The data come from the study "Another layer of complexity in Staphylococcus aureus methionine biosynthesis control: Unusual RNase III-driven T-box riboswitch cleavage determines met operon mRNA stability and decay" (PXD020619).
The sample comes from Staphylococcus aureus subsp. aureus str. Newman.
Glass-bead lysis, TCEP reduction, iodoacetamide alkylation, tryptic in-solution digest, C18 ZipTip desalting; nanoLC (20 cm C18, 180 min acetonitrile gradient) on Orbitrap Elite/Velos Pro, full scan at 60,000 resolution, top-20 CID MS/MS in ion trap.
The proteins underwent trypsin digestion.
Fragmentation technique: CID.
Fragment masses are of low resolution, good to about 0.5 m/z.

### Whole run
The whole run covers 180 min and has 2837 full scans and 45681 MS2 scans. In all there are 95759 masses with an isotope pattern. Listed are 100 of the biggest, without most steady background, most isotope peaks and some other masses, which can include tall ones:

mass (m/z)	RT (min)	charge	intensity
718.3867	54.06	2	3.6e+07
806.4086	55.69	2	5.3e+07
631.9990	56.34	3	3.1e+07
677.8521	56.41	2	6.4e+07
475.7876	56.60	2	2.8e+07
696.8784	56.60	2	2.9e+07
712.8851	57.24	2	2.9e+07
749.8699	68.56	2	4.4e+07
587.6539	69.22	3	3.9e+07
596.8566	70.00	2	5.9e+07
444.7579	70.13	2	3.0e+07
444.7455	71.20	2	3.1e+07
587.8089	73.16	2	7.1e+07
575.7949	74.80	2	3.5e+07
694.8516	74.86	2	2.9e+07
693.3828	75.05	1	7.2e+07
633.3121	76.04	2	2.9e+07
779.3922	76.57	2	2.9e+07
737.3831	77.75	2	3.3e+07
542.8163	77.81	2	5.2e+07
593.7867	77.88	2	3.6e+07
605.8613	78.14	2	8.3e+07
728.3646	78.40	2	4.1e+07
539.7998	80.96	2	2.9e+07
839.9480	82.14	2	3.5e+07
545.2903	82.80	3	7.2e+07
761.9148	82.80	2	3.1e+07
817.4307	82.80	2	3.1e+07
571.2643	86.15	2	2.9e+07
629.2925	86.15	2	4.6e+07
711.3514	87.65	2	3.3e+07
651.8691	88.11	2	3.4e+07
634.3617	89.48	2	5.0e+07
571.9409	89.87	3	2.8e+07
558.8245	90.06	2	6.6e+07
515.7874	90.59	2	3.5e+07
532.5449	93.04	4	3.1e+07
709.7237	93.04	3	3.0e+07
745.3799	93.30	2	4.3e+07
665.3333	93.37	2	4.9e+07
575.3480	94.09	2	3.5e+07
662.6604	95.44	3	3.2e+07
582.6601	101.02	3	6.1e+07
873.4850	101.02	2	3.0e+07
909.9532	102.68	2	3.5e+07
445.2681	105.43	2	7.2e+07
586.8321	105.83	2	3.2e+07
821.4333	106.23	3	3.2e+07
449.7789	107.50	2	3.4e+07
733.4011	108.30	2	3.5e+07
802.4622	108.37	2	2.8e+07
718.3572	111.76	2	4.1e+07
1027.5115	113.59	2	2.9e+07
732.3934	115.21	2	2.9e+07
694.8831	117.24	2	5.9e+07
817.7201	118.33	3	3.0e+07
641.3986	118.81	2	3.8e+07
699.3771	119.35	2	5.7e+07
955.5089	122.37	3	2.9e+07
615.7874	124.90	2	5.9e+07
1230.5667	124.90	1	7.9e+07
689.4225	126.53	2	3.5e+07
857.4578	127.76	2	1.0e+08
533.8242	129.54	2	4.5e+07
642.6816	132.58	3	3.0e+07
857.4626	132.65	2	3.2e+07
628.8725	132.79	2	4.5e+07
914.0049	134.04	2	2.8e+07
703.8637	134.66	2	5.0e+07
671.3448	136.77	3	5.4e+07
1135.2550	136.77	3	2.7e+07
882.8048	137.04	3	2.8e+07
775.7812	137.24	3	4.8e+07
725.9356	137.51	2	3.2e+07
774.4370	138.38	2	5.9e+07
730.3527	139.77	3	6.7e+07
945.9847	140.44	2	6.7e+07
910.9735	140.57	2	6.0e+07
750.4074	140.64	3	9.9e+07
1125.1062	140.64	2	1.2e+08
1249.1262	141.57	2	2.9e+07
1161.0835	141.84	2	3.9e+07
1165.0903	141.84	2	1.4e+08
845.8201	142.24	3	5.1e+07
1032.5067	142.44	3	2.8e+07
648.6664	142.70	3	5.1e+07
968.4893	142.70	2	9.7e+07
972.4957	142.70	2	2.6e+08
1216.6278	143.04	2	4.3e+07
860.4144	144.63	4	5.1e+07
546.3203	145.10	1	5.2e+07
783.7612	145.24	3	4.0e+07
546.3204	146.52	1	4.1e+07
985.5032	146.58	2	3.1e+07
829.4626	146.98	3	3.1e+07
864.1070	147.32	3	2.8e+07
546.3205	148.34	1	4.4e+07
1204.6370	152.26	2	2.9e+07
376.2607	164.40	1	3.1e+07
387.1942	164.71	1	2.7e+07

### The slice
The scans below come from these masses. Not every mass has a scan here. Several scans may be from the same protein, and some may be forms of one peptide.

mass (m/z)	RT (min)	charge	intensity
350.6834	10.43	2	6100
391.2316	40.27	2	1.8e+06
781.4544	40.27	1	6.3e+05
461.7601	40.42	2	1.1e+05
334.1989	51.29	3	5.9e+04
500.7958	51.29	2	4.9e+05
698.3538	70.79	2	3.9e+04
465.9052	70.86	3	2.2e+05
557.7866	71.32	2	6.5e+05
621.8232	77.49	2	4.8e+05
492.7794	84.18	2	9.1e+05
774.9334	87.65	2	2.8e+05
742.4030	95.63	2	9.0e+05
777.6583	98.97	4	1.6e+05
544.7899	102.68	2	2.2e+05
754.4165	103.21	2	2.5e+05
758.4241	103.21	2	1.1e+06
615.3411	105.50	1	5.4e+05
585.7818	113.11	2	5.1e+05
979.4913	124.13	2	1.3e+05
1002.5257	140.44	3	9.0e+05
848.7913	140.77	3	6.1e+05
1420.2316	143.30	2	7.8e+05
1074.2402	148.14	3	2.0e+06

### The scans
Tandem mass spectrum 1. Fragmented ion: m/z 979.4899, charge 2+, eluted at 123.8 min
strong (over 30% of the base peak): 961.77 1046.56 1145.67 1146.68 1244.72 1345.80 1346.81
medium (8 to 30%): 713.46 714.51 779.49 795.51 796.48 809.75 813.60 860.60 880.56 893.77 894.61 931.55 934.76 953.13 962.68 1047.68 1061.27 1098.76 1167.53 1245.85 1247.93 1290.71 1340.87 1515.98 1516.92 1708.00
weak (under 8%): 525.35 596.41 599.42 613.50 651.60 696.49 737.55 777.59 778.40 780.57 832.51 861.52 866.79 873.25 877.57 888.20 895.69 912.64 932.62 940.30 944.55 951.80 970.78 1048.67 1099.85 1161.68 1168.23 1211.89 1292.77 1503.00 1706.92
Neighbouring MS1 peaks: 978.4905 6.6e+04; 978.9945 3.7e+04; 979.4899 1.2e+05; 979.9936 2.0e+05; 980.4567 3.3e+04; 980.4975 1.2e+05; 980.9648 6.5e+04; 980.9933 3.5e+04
Interpretation: AQENGLTVVDAFNFEAPK(+8.01) (almost certain, 99%)
Protein: Large ribosomal subunit protein uL4 (rplD, A6QJ91)
Assigned peaks: 599.42 = y5, 713.46 = y6, 860.60 = y7, 931.55 = y8, 1046.56 = y9, 1145.67 = y10, 1244.72 = y11, 1345.80 = y12, 1515.98 = y14, 613.50 = b6, 813.60 = b8, 912.64 = b9, 1098.76 = b11, 1706.92 = b16, 596.41 = b6-NH3, 795.51 = b8-H2O, 894.61 = b9-H2O, 970.78 = parent-H2O(2+), 861.52 = y7 iso1, 932.62 = y8 iso1, 1047.68 = y9 iso1, 1099.85 = b11 iso1, 1146.68 = y10 iso1, 1245.85 = y11 iso1, 1346.81 = y12 iso1, 1516.92 = y14 iso1

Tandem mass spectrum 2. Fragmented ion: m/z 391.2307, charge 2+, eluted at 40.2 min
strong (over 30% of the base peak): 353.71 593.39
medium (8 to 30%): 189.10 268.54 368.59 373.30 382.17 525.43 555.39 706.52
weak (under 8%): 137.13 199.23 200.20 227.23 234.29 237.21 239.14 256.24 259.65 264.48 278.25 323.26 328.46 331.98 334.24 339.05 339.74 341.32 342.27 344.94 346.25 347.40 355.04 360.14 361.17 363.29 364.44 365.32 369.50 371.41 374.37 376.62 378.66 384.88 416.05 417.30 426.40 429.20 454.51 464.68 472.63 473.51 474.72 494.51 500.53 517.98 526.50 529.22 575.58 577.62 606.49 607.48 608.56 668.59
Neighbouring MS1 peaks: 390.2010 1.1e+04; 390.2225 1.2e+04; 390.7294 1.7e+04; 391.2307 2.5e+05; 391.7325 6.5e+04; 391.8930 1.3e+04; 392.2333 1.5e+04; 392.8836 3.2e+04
Interpretation: K(+8.01)VEEVLG (highly likely, 90%)
Protein: Large ribosomal subunit protein uL4 (rplD, A6QJ91)
Assigned peaks: 189.10 = y2, 417.30 = y4, 365.32 = b3, 593.39 = b5, 706.52 = b6, 353.71 = b6(2+), 382.17 = parent-H2O(2+)

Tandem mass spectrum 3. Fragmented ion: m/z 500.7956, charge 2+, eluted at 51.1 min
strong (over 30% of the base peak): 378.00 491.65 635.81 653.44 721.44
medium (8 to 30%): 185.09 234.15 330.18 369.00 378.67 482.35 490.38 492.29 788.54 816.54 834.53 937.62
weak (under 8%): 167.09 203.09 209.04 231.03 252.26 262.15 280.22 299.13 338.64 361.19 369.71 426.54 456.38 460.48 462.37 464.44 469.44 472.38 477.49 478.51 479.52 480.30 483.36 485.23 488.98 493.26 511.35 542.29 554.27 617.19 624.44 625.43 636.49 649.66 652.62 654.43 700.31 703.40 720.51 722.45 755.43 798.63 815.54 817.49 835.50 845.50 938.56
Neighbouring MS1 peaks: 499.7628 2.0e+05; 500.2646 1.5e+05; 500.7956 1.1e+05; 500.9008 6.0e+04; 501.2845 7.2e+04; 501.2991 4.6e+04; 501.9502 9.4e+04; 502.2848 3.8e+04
Interpretation: R(+10.01)LPLYYR(+10.01) (almost certain, 99%)
Protein: Redox-sensing transcriptional repressor Rex (rex, A6QIP3)
Assigned peaks: 185.09 = y1, 511.35 = y3, 624.44 = y4, 721.44 = y5, 834.53 = y6, 280.22 = b2, 490.38 = b4, 653.44 = b5, 816.54 = b6, 330.18 = y2-H2O, 703.40 = y5-H2O, 262.15 = b2-H2O, 472.38 = b4-H2O, 636.49 = b5-NH3, 252.26 = a2, 462.37 = a4, 625.43 = a5, 788.54 = a6, 491.65 = parent-H2O(2+), 654.43 = b5 iso1, 722.45 = y5 iso1, 835.50 = y6 iso1

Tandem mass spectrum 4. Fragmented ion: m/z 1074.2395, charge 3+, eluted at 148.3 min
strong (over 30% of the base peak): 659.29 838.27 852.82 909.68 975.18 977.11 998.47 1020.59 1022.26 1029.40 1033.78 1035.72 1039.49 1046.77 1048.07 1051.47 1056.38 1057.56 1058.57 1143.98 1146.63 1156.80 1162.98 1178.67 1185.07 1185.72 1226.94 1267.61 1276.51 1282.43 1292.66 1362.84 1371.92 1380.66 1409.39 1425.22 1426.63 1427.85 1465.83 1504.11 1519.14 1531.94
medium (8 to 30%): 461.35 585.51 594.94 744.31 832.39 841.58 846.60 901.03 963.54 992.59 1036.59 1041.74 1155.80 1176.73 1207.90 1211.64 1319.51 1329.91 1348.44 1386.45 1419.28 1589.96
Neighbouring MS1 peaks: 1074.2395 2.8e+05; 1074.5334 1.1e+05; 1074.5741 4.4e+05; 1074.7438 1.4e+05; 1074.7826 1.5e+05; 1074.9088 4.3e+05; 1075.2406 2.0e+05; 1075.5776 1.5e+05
Interpretation: none found

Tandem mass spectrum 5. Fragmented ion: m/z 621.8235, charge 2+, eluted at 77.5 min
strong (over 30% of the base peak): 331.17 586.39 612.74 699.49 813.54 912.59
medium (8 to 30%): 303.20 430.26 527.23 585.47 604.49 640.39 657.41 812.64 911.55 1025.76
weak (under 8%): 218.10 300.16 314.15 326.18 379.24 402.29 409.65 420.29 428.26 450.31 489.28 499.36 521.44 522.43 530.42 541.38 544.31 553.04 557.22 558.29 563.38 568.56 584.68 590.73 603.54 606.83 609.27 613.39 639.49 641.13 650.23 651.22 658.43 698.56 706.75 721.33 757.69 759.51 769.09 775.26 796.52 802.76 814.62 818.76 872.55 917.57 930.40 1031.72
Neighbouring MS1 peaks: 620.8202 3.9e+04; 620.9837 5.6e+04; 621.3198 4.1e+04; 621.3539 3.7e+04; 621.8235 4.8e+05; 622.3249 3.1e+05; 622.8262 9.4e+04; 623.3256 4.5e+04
Interpretation: C(+57.02)GIVNLPYGGGK(+8.01) (almost certain, 99%)
Protein: NAD-specific glutamate dehydrogenase (gluD, Q99VD0)
Assigned peaks: 326.18 = y4, 489.28 = y5, 586.39 = y6, 699.49 = y7, 813.54 = y8, 912.59 = y9, 1025.76 = y10, 218.10 = b2, 331.17 = b3, 430.26 = b4, 544.31 = b5, 657.41 = b6, 917.57 = b8, 796.52 = y8-NH3, 527.23 = b5-NH3, 639.49 = b6-H2O, 640.39 = b6-NH3, 303.20 = a3, 402.29 = a4, 612.74 = parent-H2O(2+), 658.43 = b6 iso1, 814.62 = y8 iso1

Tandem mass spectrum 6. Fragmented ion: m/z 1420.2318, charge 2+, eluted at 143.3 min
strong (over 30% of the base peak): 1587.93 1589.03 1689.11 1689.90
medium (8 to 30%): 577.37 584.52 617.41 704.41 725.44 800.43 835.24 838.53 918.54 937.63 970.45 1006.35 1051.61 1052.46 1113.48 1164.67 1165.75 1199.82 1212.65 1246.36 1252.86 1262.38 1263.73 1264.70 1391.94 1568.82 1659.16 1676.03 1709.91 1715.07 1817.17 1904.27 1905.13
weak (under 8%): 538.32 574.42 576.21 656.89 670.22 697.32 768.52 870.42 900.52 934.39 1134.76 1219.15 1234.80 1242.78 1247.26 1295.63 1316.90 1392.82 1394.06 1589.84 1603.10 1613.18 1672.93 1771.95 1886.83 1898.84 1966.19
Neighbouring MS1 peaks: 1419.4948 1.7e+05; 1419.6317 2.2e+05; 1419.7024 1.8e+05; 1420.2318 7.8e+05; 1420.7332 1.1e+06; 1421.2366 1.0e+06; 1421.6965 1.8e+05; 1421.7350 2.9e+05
Interpretation: LAYLDSTATSQTPVQVLNVLEDYYK(+8.01) (almost certain, 99%)
Protein: Probable cysteine desulfurase (sufS, A0A0H3K6Y0)
Assigned peaks: 725.44 = y5, 838.53 = y6, 937.63 = y7, 1051.61 = y8, 1164.67 = y9, 1263.73 = y10, 1391.94 = y11, 1587.93 = y13, 1689.11 = y14, 1817.17 = y15, 1904.27 = y16, 1252.86 = b12, 1676.03 = b16, 918.54 = b9-H2O, 1134.76 = b11-NH3, 1234.80 = b12-H2O, 1771.95 = b17-NH3, 1052.46 = y8 iso1, 1165.75 = y9 iso1, 1392.82 = y11 iso1, 1589.03 = y13 iso1, 1905.13 = y16 iso1

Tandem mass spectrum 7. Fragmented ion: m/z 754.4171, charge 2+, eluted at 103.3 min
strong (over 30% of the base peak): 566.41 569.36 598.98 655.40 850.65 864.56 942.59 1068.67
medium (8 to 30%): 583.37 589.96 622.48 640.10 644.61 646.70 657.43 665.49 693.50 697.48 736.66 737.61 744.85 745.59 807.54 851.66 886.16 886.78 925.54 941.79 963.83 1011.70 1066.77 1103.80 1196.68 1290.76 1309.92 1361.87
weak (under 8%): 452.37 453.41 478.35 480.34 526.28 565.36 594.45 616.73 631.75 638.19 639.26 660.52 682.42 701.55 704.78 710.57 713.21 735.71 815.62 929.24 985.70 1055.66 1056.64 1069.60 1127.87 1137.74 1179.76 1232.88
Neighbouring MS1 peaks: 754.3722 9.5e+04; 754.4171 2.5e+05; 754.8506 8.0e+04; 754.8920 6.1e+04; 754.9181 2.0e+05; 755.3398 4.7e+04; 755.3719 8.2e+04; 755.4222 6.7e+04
Interpretation: VVIQGFGNAGSFLAK (almost certain, 99%)
Protein: NAD-specific glutamate dehydrogenase (gluD, Q99VD0)
Assigned peaks: 478.35 = y4, 565.36 = y5, 622.48 = y6, 693.50 = y7, 807.54 = y8, 864.56 = y9, 1011.70 = y10, 1068.67 = y11, 1196.68 = y12, 598.98 = y12(2+), 1309.92 = y13, 655.40 = y13(2+), 644.61 = b6, 701.55 = b7, 815.62 = b8, 1290.76 = b13, 1361.87 = b14, 1179.76 = y12-NH3, 480.34 = b5-NH3, 925.54 = b10-H2O, 745.59 = parent-H2O(2+), 1069.60 = y11 iso1

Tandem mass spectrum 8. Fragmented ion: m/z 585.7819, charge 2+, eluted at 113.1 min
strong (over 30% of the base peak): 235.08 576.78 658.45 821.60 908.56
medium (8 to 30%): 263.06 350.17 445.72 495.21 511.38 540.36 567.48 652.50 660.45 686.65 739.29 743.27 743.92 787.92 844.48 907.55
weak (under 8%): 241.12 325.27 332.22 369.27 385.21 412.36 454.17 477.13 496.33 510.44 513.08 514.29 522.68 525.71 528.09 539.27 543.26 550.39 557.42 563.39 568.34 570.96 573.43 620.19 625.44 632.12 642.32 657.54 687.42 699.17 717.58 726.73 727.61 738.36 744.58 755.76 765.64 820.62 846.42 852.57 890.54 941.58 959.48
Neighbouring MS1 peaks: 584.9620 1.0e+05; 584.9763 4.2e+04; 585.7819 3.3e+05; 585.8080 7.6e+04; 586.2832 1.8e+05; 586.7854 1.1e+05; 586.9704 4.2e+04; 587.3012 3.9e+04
Interpretation: DFSYFGELGK(+8.01) (almost certain, 99%)
Protein: Redox-sensing transcriptional repressor Rex (rex, A6QIP3)
Assigned peaks: 325.27 = y3, 511.38 = y5, 658.45 = y6, 821.60 = y7, 908.56 = y8, 263.06 = b2, 350.17 = b3, 660.45 = b5, 846.42 = b7, 959.48 = b8, 890.54 = y8-H2O, 332.22 = b3-H2O, 495.21 = b4-H2O, 642.32 = b5-H2O, 941.58 = b8-H2O, 235.08 = a2, 576.78 = parent-H2O(2+), 496.33 = b4-H2O iso1

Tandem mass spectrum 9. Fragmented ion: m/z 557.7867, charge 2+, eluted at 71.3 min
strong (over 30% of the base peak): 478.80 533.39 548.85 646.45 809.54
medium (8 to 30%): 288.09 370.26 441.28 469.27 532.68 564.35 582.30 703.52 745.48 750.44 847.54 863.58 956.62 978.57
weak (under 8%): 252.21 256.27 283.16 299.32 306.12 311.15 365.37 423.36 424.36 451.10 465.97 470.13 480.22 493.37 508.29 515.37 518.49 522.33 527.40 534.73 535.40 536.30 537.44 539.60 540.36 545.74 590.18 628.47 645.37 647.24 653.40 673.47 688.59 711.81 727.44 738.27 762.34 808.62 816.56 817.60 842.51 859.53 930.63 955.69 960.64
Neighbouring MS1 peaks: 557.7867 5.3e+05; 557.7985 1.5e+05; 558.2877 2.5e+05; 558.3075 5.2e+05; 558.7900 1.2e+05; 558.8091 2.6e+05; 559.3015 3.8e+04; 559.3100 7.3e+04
Interpretation: ASFYIYNTK(+8.01) (almost certain, 99%)
Protein: Probable cysteine desulfurase (sufS, A0A0H3K6Y0)
Assigned peaks: 256.27 = y2, 370.26 = y3, 533.39 = y4, 646.45 = y5, 809.54 = y6, 956.62 = y7, 478.80 = y7(2+), 522.33 = y8(2+), 469.27 = b4, 582.30 = b5, 745.48 = b6, 859.53 = b7, 960.64 = b8, 515.37 = y4-H2O, 628.47 = y5-H2O, 288.09 = b3-H2O, 564.35 = b5-H2O, 727.44 = b6-H2O, 842.51 = b7-NH3, 441.28 = a4, 548.85 = parent-H2O(2+), 470.13 = b4 iso1

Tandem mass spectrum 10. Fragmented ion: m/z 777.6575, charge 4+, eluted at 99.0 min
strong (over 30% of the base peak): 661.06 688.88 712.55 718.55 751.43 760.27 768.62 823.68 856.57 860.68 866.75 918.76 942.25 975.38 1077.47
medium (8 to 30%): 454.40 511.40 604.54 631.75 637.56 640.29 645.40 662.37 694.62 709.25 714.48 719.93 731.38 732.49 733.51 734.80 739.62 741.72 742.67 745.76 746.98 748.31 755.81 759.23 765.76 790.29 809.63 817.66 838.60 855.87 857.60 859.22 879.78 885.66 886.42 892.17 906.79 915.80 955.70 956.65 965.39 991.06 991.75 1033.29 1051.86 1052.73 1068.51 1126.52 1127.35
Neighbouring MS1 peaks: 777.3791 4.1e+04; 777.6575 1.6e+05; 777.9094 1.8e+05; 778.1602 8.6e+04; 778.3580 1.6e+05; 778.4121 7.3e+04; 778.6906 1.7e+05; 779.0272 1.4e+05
Interpretation: R(+10.01)AGVITFNLQDVHPHDVATAVDTEGVAVR(+10.01) (almost certain, 99%)
Protein: Probable cysteine desulfurase (sufS, A0A0H3K6Y0)
Assigned peaks: 454.40 = y4, 511.40 = y5, 640.29 = y6, 856.57 = y8, 942.25 = y18(2+), 1077.47 = b20(2+), 718.55 = b20(3+), 866.75 = b24(3+), 918.76 = b26(3+), 823.68 = b23(3+) or y16(2+), 955.70 = y9 or b17(2+), 857.60 = y8 iso1

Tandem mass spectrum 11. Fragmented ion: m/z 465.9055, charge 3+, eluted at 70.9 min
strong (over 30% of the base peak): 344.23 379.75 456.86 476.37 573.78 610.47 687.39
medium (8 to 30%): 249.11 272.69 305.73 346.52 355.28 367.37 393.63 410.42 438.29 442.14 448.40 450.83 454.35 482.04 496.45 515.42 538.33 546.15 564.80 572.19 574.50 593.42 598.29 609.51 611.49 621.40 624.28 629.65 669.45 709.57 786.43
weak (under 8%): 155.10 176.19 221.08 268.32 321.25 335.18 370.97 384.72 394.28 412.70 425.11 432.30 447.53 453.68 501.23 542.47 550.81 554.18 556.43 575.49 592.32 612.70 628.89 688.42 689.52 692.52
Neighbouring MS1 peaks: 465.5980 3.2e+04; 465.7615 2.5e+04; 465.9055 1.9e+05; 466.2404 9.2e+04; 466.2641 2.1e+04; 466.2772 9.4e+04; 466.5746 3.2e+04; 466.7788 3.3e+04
Interpretation: AEHSFDVNEVIK(+8.01) (almost certain, 99%)
Protein: Probable cysteine desulfurase (sufS, A0A0H3K6Y0)
Assigned peaks: 268.32 = y2, 367.37 = y3, 496.45 = y4, 610.47 = y5, 709.57 = y6, 355.28 = y6(2+), 598.29 = y10(2+), 687.39 = b6, 344.23 = b6(2+), 786.43 = b7, 450.83 = b8(2+), 515.42 = b9(2+), 564.80 = b10(2+), 621.40 = b11(2+), 593.42 = y5-NH3, 692.52 = y6-NH3, 611.49 = y5 iso1, 688.42 = b6 iso1

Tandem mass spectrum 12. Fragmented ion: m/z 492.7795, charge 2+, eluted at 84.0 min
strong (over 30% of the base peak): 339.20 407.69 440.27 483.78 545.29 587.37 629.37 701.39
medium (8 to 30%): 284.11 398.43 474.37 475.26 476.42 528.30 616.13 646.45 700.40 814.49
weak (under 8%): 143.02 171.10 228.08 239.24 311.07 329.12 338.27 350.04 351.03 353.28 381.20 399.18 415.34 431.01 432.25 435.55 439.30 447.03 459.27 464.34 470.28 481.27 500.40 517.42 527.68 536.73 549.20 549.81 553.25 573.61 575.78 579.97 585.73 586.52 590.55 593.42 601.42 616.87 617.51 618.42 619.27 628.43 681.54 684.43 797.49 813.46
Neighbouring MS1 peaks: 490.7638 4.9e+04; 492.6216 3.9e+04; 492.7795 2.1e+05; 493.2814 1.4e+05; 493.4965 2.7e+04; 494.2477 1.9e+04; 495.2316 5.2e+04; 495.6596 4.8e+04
Interpretation: GILNFTPGR(+10.01) (almost certain, 99%)
Protein: Redox-sensing transcriptional repressor Rex (rex, A6QIP3)
Assigned peaks: 339.20 = y3, 440.27 = y4, 587.37 = y5, 701.39 = y6, 814.49 = y7, 407.69 = y7(2+), 171.10 = b2, 284.11 = b3, 545.29 = b5, 646.45 = b6, 684.43 = y6-NH3, 797.49 = y7-NH3, 381.20 = b4-NH3, 528.30 = b5-NH3, 628.43 = b6-H2O, 629.37 = b6-NH3, 483.78 = parent-H2O(2+)

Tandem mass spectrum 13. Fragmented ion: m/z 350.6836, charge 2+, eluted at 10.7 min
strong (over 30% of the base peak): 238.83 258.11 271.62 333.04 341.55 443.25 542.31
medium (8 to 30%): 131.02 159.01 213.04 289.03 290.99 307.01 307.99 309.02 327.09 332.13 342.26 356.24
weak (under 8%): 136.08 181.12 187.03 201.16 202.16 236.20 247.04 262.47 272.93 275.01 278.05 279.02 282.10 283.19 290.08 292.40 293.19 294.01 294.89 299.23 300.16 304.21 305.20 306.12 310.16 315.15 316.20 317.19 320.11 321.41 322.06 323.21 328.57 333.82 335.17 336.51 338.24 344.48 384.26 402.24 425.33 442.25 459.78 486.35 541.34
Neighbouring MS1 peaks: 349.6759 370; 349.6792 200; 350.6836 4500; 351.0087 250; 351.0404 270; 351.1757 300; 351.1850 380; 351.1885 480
Interpretation: SAVSGGGR(+10.01) (almost certain, 98%)
Protein: Large ribosomal subunit protein uL4 (rplD, A6QJ91)
Assigned peaks: 299.23 = y3, 356.24 = y4, 443.25 = y5, 542.31 = y6, 271.62 = y6(2+), 159.01 = b2, 258.11 = b3, 402.24 = b5, 327.09 = b4-H2O, 384.26 = b5-H2O, 131.02 = a2, 341.55 = parent-H2O(2+)

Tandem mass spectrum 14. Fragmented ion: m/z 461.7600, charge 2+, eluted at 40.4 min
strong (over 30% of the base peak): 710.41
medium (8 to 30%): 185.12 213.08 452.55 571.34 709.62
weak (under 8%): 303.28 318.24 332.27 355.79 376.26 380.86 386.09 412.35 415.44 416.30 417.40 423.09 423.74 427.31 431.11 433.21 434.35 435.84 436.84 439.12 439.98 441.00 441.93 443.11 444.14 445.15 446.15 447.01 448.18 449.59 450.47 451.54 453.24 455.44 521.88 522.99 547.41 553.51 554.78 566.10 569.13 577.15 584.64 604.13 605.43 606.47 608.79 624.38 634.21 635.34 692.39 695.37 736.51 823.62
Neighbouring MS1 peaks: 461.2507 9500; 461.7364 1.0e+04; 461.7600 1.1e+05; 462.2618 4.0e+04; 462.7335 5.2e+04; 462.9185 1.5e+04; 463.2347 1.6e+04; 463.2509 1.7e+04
Interpretation: VIYTQYK(+8.01) (almost certain, 99%)
Protein: Integral membrane protein (NWMN_2154, A0A0H3K9Y9)
Assigned peaks: 446.15 = y3, 547.41 = y4, 710.41 = y5, 823.62 = y6, 213.08 = b2, 376.26 = b3, 185.12 = a2, 452.55 = parent-H2O(2+), 447.01 = y3 iso1

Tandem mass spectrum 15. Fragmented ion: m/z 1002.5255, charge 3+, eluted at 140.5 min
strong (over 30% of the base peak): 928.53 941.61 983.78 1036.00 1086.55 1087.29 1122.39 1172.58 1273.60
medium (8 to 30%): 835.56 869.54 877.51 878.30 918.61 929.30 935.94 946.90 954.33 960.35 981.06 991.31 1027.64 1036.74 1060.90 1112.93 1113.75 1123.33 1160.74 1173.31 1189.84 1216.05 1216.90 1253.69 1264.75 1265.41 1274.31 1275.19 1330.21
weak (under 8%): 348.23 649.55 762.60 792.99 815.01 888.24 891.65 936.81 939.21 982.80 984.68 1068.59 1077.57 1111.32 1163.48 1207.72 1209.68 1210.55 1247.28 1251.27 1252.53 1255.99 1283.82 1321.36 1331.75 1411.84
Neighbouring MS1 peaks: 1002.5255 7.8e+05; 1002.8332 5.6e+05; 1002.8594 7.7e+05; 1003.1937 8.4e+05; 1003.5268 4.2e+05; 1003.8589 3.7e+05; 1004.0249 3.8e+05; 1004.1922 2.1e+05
Interpretation: LAYLDSTATSQTPVQVLNVLEDYYK(+8.01)R(+10.01) (highly likely, 85%)
Protein: Probable cysteine desulfurase (sufS, A0A0H3K6Y0)
Assigned peaks: 877.51 = y14(2+), 1036.00 = y17(2+), 1086.55 = y18(2+), 1172.58 = y20(2+), 1216.05 = y21(2+), 1273.60 = y22(2+), 941.61 = y24(3+), 348.23 = b3, 835.56 = b8, 1252.53 = b12, 1331.75 = b13-H2O

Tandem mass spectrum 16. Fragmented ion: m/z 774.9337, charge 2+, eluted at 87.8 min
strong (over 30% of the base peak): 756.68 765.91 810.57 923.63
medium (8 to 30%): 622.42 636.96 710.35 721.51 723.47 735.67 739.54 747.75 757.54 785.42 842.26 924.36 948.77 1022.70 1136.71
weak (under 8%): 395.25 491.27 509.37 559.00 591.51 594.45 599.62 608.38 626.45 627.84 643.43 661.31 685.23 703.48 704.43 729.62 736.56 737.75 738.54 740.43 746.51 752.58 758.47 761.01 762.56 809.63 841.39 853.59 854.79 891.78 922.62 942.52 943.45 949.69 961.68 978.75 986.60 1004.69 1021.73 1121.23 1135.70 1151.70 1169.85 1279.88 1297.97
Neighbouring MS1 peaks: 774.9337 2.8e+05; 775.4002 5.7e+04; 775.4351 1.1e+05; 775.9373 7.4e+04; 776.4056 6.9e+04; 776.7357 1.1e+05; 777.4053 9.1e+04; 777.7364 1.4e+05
Interpretation: EFK(+8.01)NVLSTLEQPK(+8.01) (almost certain, 99%)
Protein: Large ribosomal subunit protein uL4 (rplD, A6QJ91)
Assigned peaks: 622.42 = y5, 723.47 = y6, 810.57 = y7, 923.63 = y8, 1022.70 = y9, 1136.71 = y10, 636.96 = y11(2+), 626.45 = b5, 739.54 = b6, 1169.85 = b10, 491.27 = y4-H2O, 1004.69 = y9-H2O, 395.25 = b3-H2O, 608.38 = b5-H2O, 721.51 = b6-H2O, 1151.70 = b10-H2O, 765.91 = parent-H2O(2+), 740.43 = b6 iso1

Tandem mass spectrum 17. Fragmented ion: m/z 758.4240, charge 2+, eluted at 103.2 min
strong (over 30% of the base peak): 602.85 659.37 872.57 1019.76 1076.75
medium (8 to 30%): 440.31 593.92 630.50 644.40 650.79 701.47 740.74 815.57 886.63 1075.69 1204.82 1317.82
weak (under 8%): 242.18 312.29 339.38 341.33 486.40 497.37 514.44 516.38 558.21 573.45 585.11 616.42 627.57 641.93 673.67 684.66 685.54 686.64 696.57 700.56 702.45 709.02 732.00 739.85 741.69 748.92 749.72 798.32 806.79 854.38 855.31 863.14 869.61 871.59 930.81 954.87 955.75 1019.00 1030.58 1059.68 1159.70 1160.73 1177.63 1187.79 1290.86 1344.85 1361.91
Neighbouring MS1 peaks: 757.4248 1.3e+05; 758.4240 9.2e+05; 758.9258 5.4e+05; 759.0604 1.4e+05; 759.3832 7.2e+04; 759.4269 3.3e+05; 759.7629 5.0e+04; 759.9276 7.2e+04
Relative to scan 7, the neutral mass is about 8.01 Da heavier. Recurring here: that scan's b6, b13 and b14. Moved by the same mass: scan 7's y4 to 486.40, y5 to 573.45, y6 to 630.50, y9 to 872.57, y10 to 1019.76.
Interpretation: VVIQGFGNAGSFLAK(+8.01) (almost certain, 99%)
Protein: NAD-specific glutamate dehydrogenase (gluD, Q99VD0)
Assigned peaks: 339.38 = y3, 486.40 = y4, 573.45 = y5, 630.50 = y6, 872.57 = y9, 1019.76 = y10, 1076.75 = y11, 1204.82 = y12, 602.85 = y12(2+), 1317.82 = y13, 659.37 = y13(2+), 709.02 = y14(2+), 312.29 = b3, 440.31 = b4, 497.37 = b5, 644.40 = b6, 886.63 = b9, 1030.58 = b11, 1177.63 = b12, 1290.86 = b13, 1361.91 = b14, 1059.68 = y11-NH3, 1187.79 = y12-NH3, 593.92 = y12-H2O(2+), 650.79 = y13-H2O(2+), 627.57 = b6-NH3, 869.61 = b9-NH3, 1159.70 = b12-H2O, 1344.85 = b14-NH3, 616.42 = a6, 701.47 = y7 or b7, 815.57 = y8 or b8, 749.72 = parent-H2O(2+)

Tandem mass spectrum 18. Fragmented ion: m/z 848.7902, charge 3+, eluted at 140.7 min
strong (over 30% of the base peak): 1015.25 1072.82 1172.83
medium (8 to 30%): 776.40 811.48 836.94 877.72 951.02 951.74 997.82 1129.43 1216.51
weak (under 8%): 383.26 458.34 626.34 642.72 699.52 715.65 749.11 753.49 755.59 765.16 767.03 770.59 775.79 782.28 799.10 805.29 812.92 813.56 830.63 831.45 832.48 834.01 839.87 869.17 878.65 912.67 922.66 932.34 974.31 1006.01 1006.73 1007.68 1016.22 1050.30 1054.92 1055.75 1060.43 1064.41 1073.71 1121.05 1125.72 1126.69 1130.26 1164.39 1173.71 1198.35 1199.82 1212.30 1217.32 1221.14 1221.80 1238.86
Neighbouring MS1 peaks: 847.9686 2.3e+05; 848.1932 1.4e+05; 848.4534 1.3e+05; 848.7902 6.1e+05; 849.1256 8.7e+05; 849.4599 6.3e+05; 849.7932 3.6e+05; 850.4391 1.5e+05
Interpretation: LSSIDQFEQVIEENK(+8.01)YVFVLK(+8.01) (almost certain, 99%)
Protein: Uncharacterized protein (NWMN_0710, A0A0H3K7K9)
Assigned peaks: 776.40 = y6, 912.67 = y7, 699.52 = y11(2+), 749.11 = y12(2+), 812.92 = y13(2+), 877.72 = y14(2+), 951.02 = y15(2+), 1015.25 = y16(2+), 1072.82 = y17(2+), 1129.43 = y18(2+), 1172.83 = y19(2+), 1216.51 = y20(2+), 811.48 = y20(3+), 383.26 = b4-H2O, 626.34 = b6-H2O

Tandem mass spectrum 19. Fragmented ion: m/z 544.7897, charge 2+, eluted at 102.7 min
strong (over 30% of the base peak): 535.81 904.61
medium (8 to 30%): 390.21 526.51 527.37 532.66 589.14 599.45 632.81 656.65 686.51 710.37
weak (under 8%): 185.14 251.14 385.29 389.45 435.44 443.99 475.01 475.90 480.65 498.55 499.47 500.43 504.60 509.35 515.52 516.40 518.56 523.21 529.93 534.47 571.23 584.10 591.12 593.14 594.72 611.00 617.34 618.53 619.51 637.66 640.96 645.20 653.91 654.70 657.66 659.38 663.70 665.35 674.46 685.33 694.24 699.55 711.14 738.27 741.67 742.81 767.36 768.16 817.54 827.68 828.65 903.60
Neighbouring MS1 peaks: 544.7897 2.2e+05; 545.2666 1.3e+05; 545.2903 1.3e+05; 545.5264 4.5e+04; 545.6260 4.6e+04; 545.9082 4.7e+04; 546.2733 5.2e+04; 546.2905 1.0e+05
Interpretation: ALSMWMTLK(+8.01) (almost certain, 98%)
Protein: NAD-specific glutamate dehydrogenase (gluD, Q99VD0)
Assigned peaks: 500.43 = y4, 686.51 = y5, 817.54 = y6, 904.61 = y7, 185.14 = b2, 385.29 = b4-H2O, 535.81 = parent-H2O(2+)

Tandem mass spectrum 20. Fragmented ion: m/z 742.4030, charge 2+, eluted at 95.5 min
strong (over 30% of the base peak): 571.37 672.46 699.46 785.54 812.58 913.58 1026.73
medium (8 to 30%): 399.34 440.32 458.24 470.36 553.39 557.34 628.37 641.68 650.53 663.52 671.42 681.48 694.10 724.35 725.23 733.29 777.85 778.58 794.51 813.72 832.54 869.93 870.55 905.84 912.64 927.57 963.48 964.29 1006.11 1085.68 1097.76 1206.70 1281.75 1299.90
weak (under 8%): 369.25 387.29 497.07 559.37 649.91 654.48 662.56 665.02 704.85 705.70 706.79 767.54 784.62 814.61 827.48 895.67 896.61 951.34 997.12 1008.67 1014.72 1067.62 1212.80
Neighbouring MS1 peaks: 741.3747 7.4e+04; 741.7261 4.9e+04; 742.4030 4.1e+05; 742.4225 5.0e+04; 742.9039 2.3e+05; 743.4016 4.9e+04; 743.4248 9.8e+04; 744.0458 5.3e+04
Interpretation: AISDALQIDSATIR(+10.01) (almost certain, 99%)
Protein: Redox-sensing transcriptional repressor Rex (rex, A6QIP3)
Assigned peaks: 399.34 = y3, 470.36 = y4, 557.34 = y5, 672.46 = y6, 785.54 = y7, 913.58 = y8, 1026.73 = y9, 1097.76 = y10, 1212.80 = y11, 650.53 = y12(2+), 387.29 = b4, 458.24 = b5, 571.37 = b6, 699.46 = b7, 812.58 = b8, 927.57 = b9, 1014.72 = b10, 1085.68 = b11, 654.48 = y6-H2O, 767.54 = y7-H2O, 895.67 = y8-H2O, 896.61 = y8-NH3, 1008.67 = y9-H2O, 369.25 = b4-H2O, 440.32 = b5-H2O, 553.39 = b6-H2O, 681.48 = b7-H2O, 794.51 = b8-H2O, 1067.62 = b11-H2O, 671.42 = a7, 784.62 = a8, 1281.75 = b13-H2O or y12-H2O, 1299.90 = y12 or b13, 733.29 = parent-H2O(2+), 813.72 = b8 iso1

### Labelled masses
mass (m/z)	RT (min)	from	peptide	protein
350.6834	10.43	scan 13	SAVSGGGR(+10.01)	rplD
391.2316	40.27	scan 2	K(+8.01)VEEVLG	rplD
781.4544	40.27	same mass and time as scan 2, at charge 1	K(+8.01)VEEVLG	rplD
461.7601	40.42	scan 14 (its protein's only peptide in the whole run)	VIYTQYK(+8.01)	Integral membrane protein (A0A0H3K9Y9) (rests on one peptide)
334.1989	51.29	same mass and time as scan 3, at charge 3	R(+10.01)LPLYYR(+10.01)	rex
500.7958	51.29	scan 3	R(+10.01)LPLYYR(+10.01)	rex
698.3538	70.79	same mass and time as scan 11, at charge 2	AEHSFDVNEVIK(+8.01)	sufS
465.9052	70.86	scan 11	AEHSFDVNEVIK(+8.01)	sufS
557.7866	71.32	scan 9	ASFYIYNTK(+8.01)	sufS
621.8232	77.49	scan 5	C(+57.02)GIVNLPYGGGK(+8.01)	gluD
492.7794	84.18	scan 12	GILNFTPGR(+10.01)	rex
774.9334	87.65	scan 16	EFK(+8.01)NVLSTLEQPK(+8.01)	rplD
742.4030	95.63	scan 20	AISDALQIDSATIR(+10.01)	rex
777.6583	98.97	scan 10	R(+10.01)AGVITFNLQDVHPHDVATAVDTEGVAVR(+10.01)	sufS
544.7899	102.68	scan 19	ALSMWMTLK(+8.01)	gluD
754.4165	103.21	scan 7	VVIQGFGNAGSFLAK	gluD
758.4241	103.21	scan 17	VVIQGFGNAGSFLAK(+8.01)	gluD
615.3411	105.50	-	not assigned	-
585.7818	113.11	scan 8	DFSYFGELGK(+8.01)	rex
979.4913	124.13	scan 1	AQENGLTVVDAFNFEAPK(+8.01)	rplD
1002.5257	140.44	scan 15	LAYLDSTATSQTPVQVLNVLEDYYK(+8.01)R(+10.01)	sufS
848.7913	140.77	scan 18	LSSIDQFEQVIEENK(+8.01)YVFVLK(+8.01)	Uncharacterized protein (A0A0H3K7K9)
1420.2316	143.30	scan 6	LAYLDSTATSQTPVQVLNVLEDYYK(+8.01)	sufS
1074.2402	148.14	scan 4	not assigned	-

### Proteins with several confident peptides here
- Scans 1, 2, 13 and 16: 4 peptides of Large ribosomal subunit protein uL4 (rplD, A6QJ91). These scans cover residues 55-62, 118-135, 138-150 and 201-207 of its 207 residues.
- Scans 3, 8, 12 and 20: 4 peptides of Redox-sensing transcriptional repressor Rex (rex, A6QIP3). These scans cover residues 14-20, 37-50, 52-61 and 173-181 of its 211 residues.
- Scans 5, 7, 17 and 19: 3 peptides of NAD-specific glutamate dehydrogenase (gluD, Q99VD0). These scans cover residues 86-106 and 214-228 of its 414 residues.
- Scans 6, 9, 10, 11 and 15: 5 peptides of Probable cysteine desulfurase (sufS, A0A0H3K6Y0). These scans cover residues 5-16, 30-55, 338-366 and 387-395 of its 416 residues.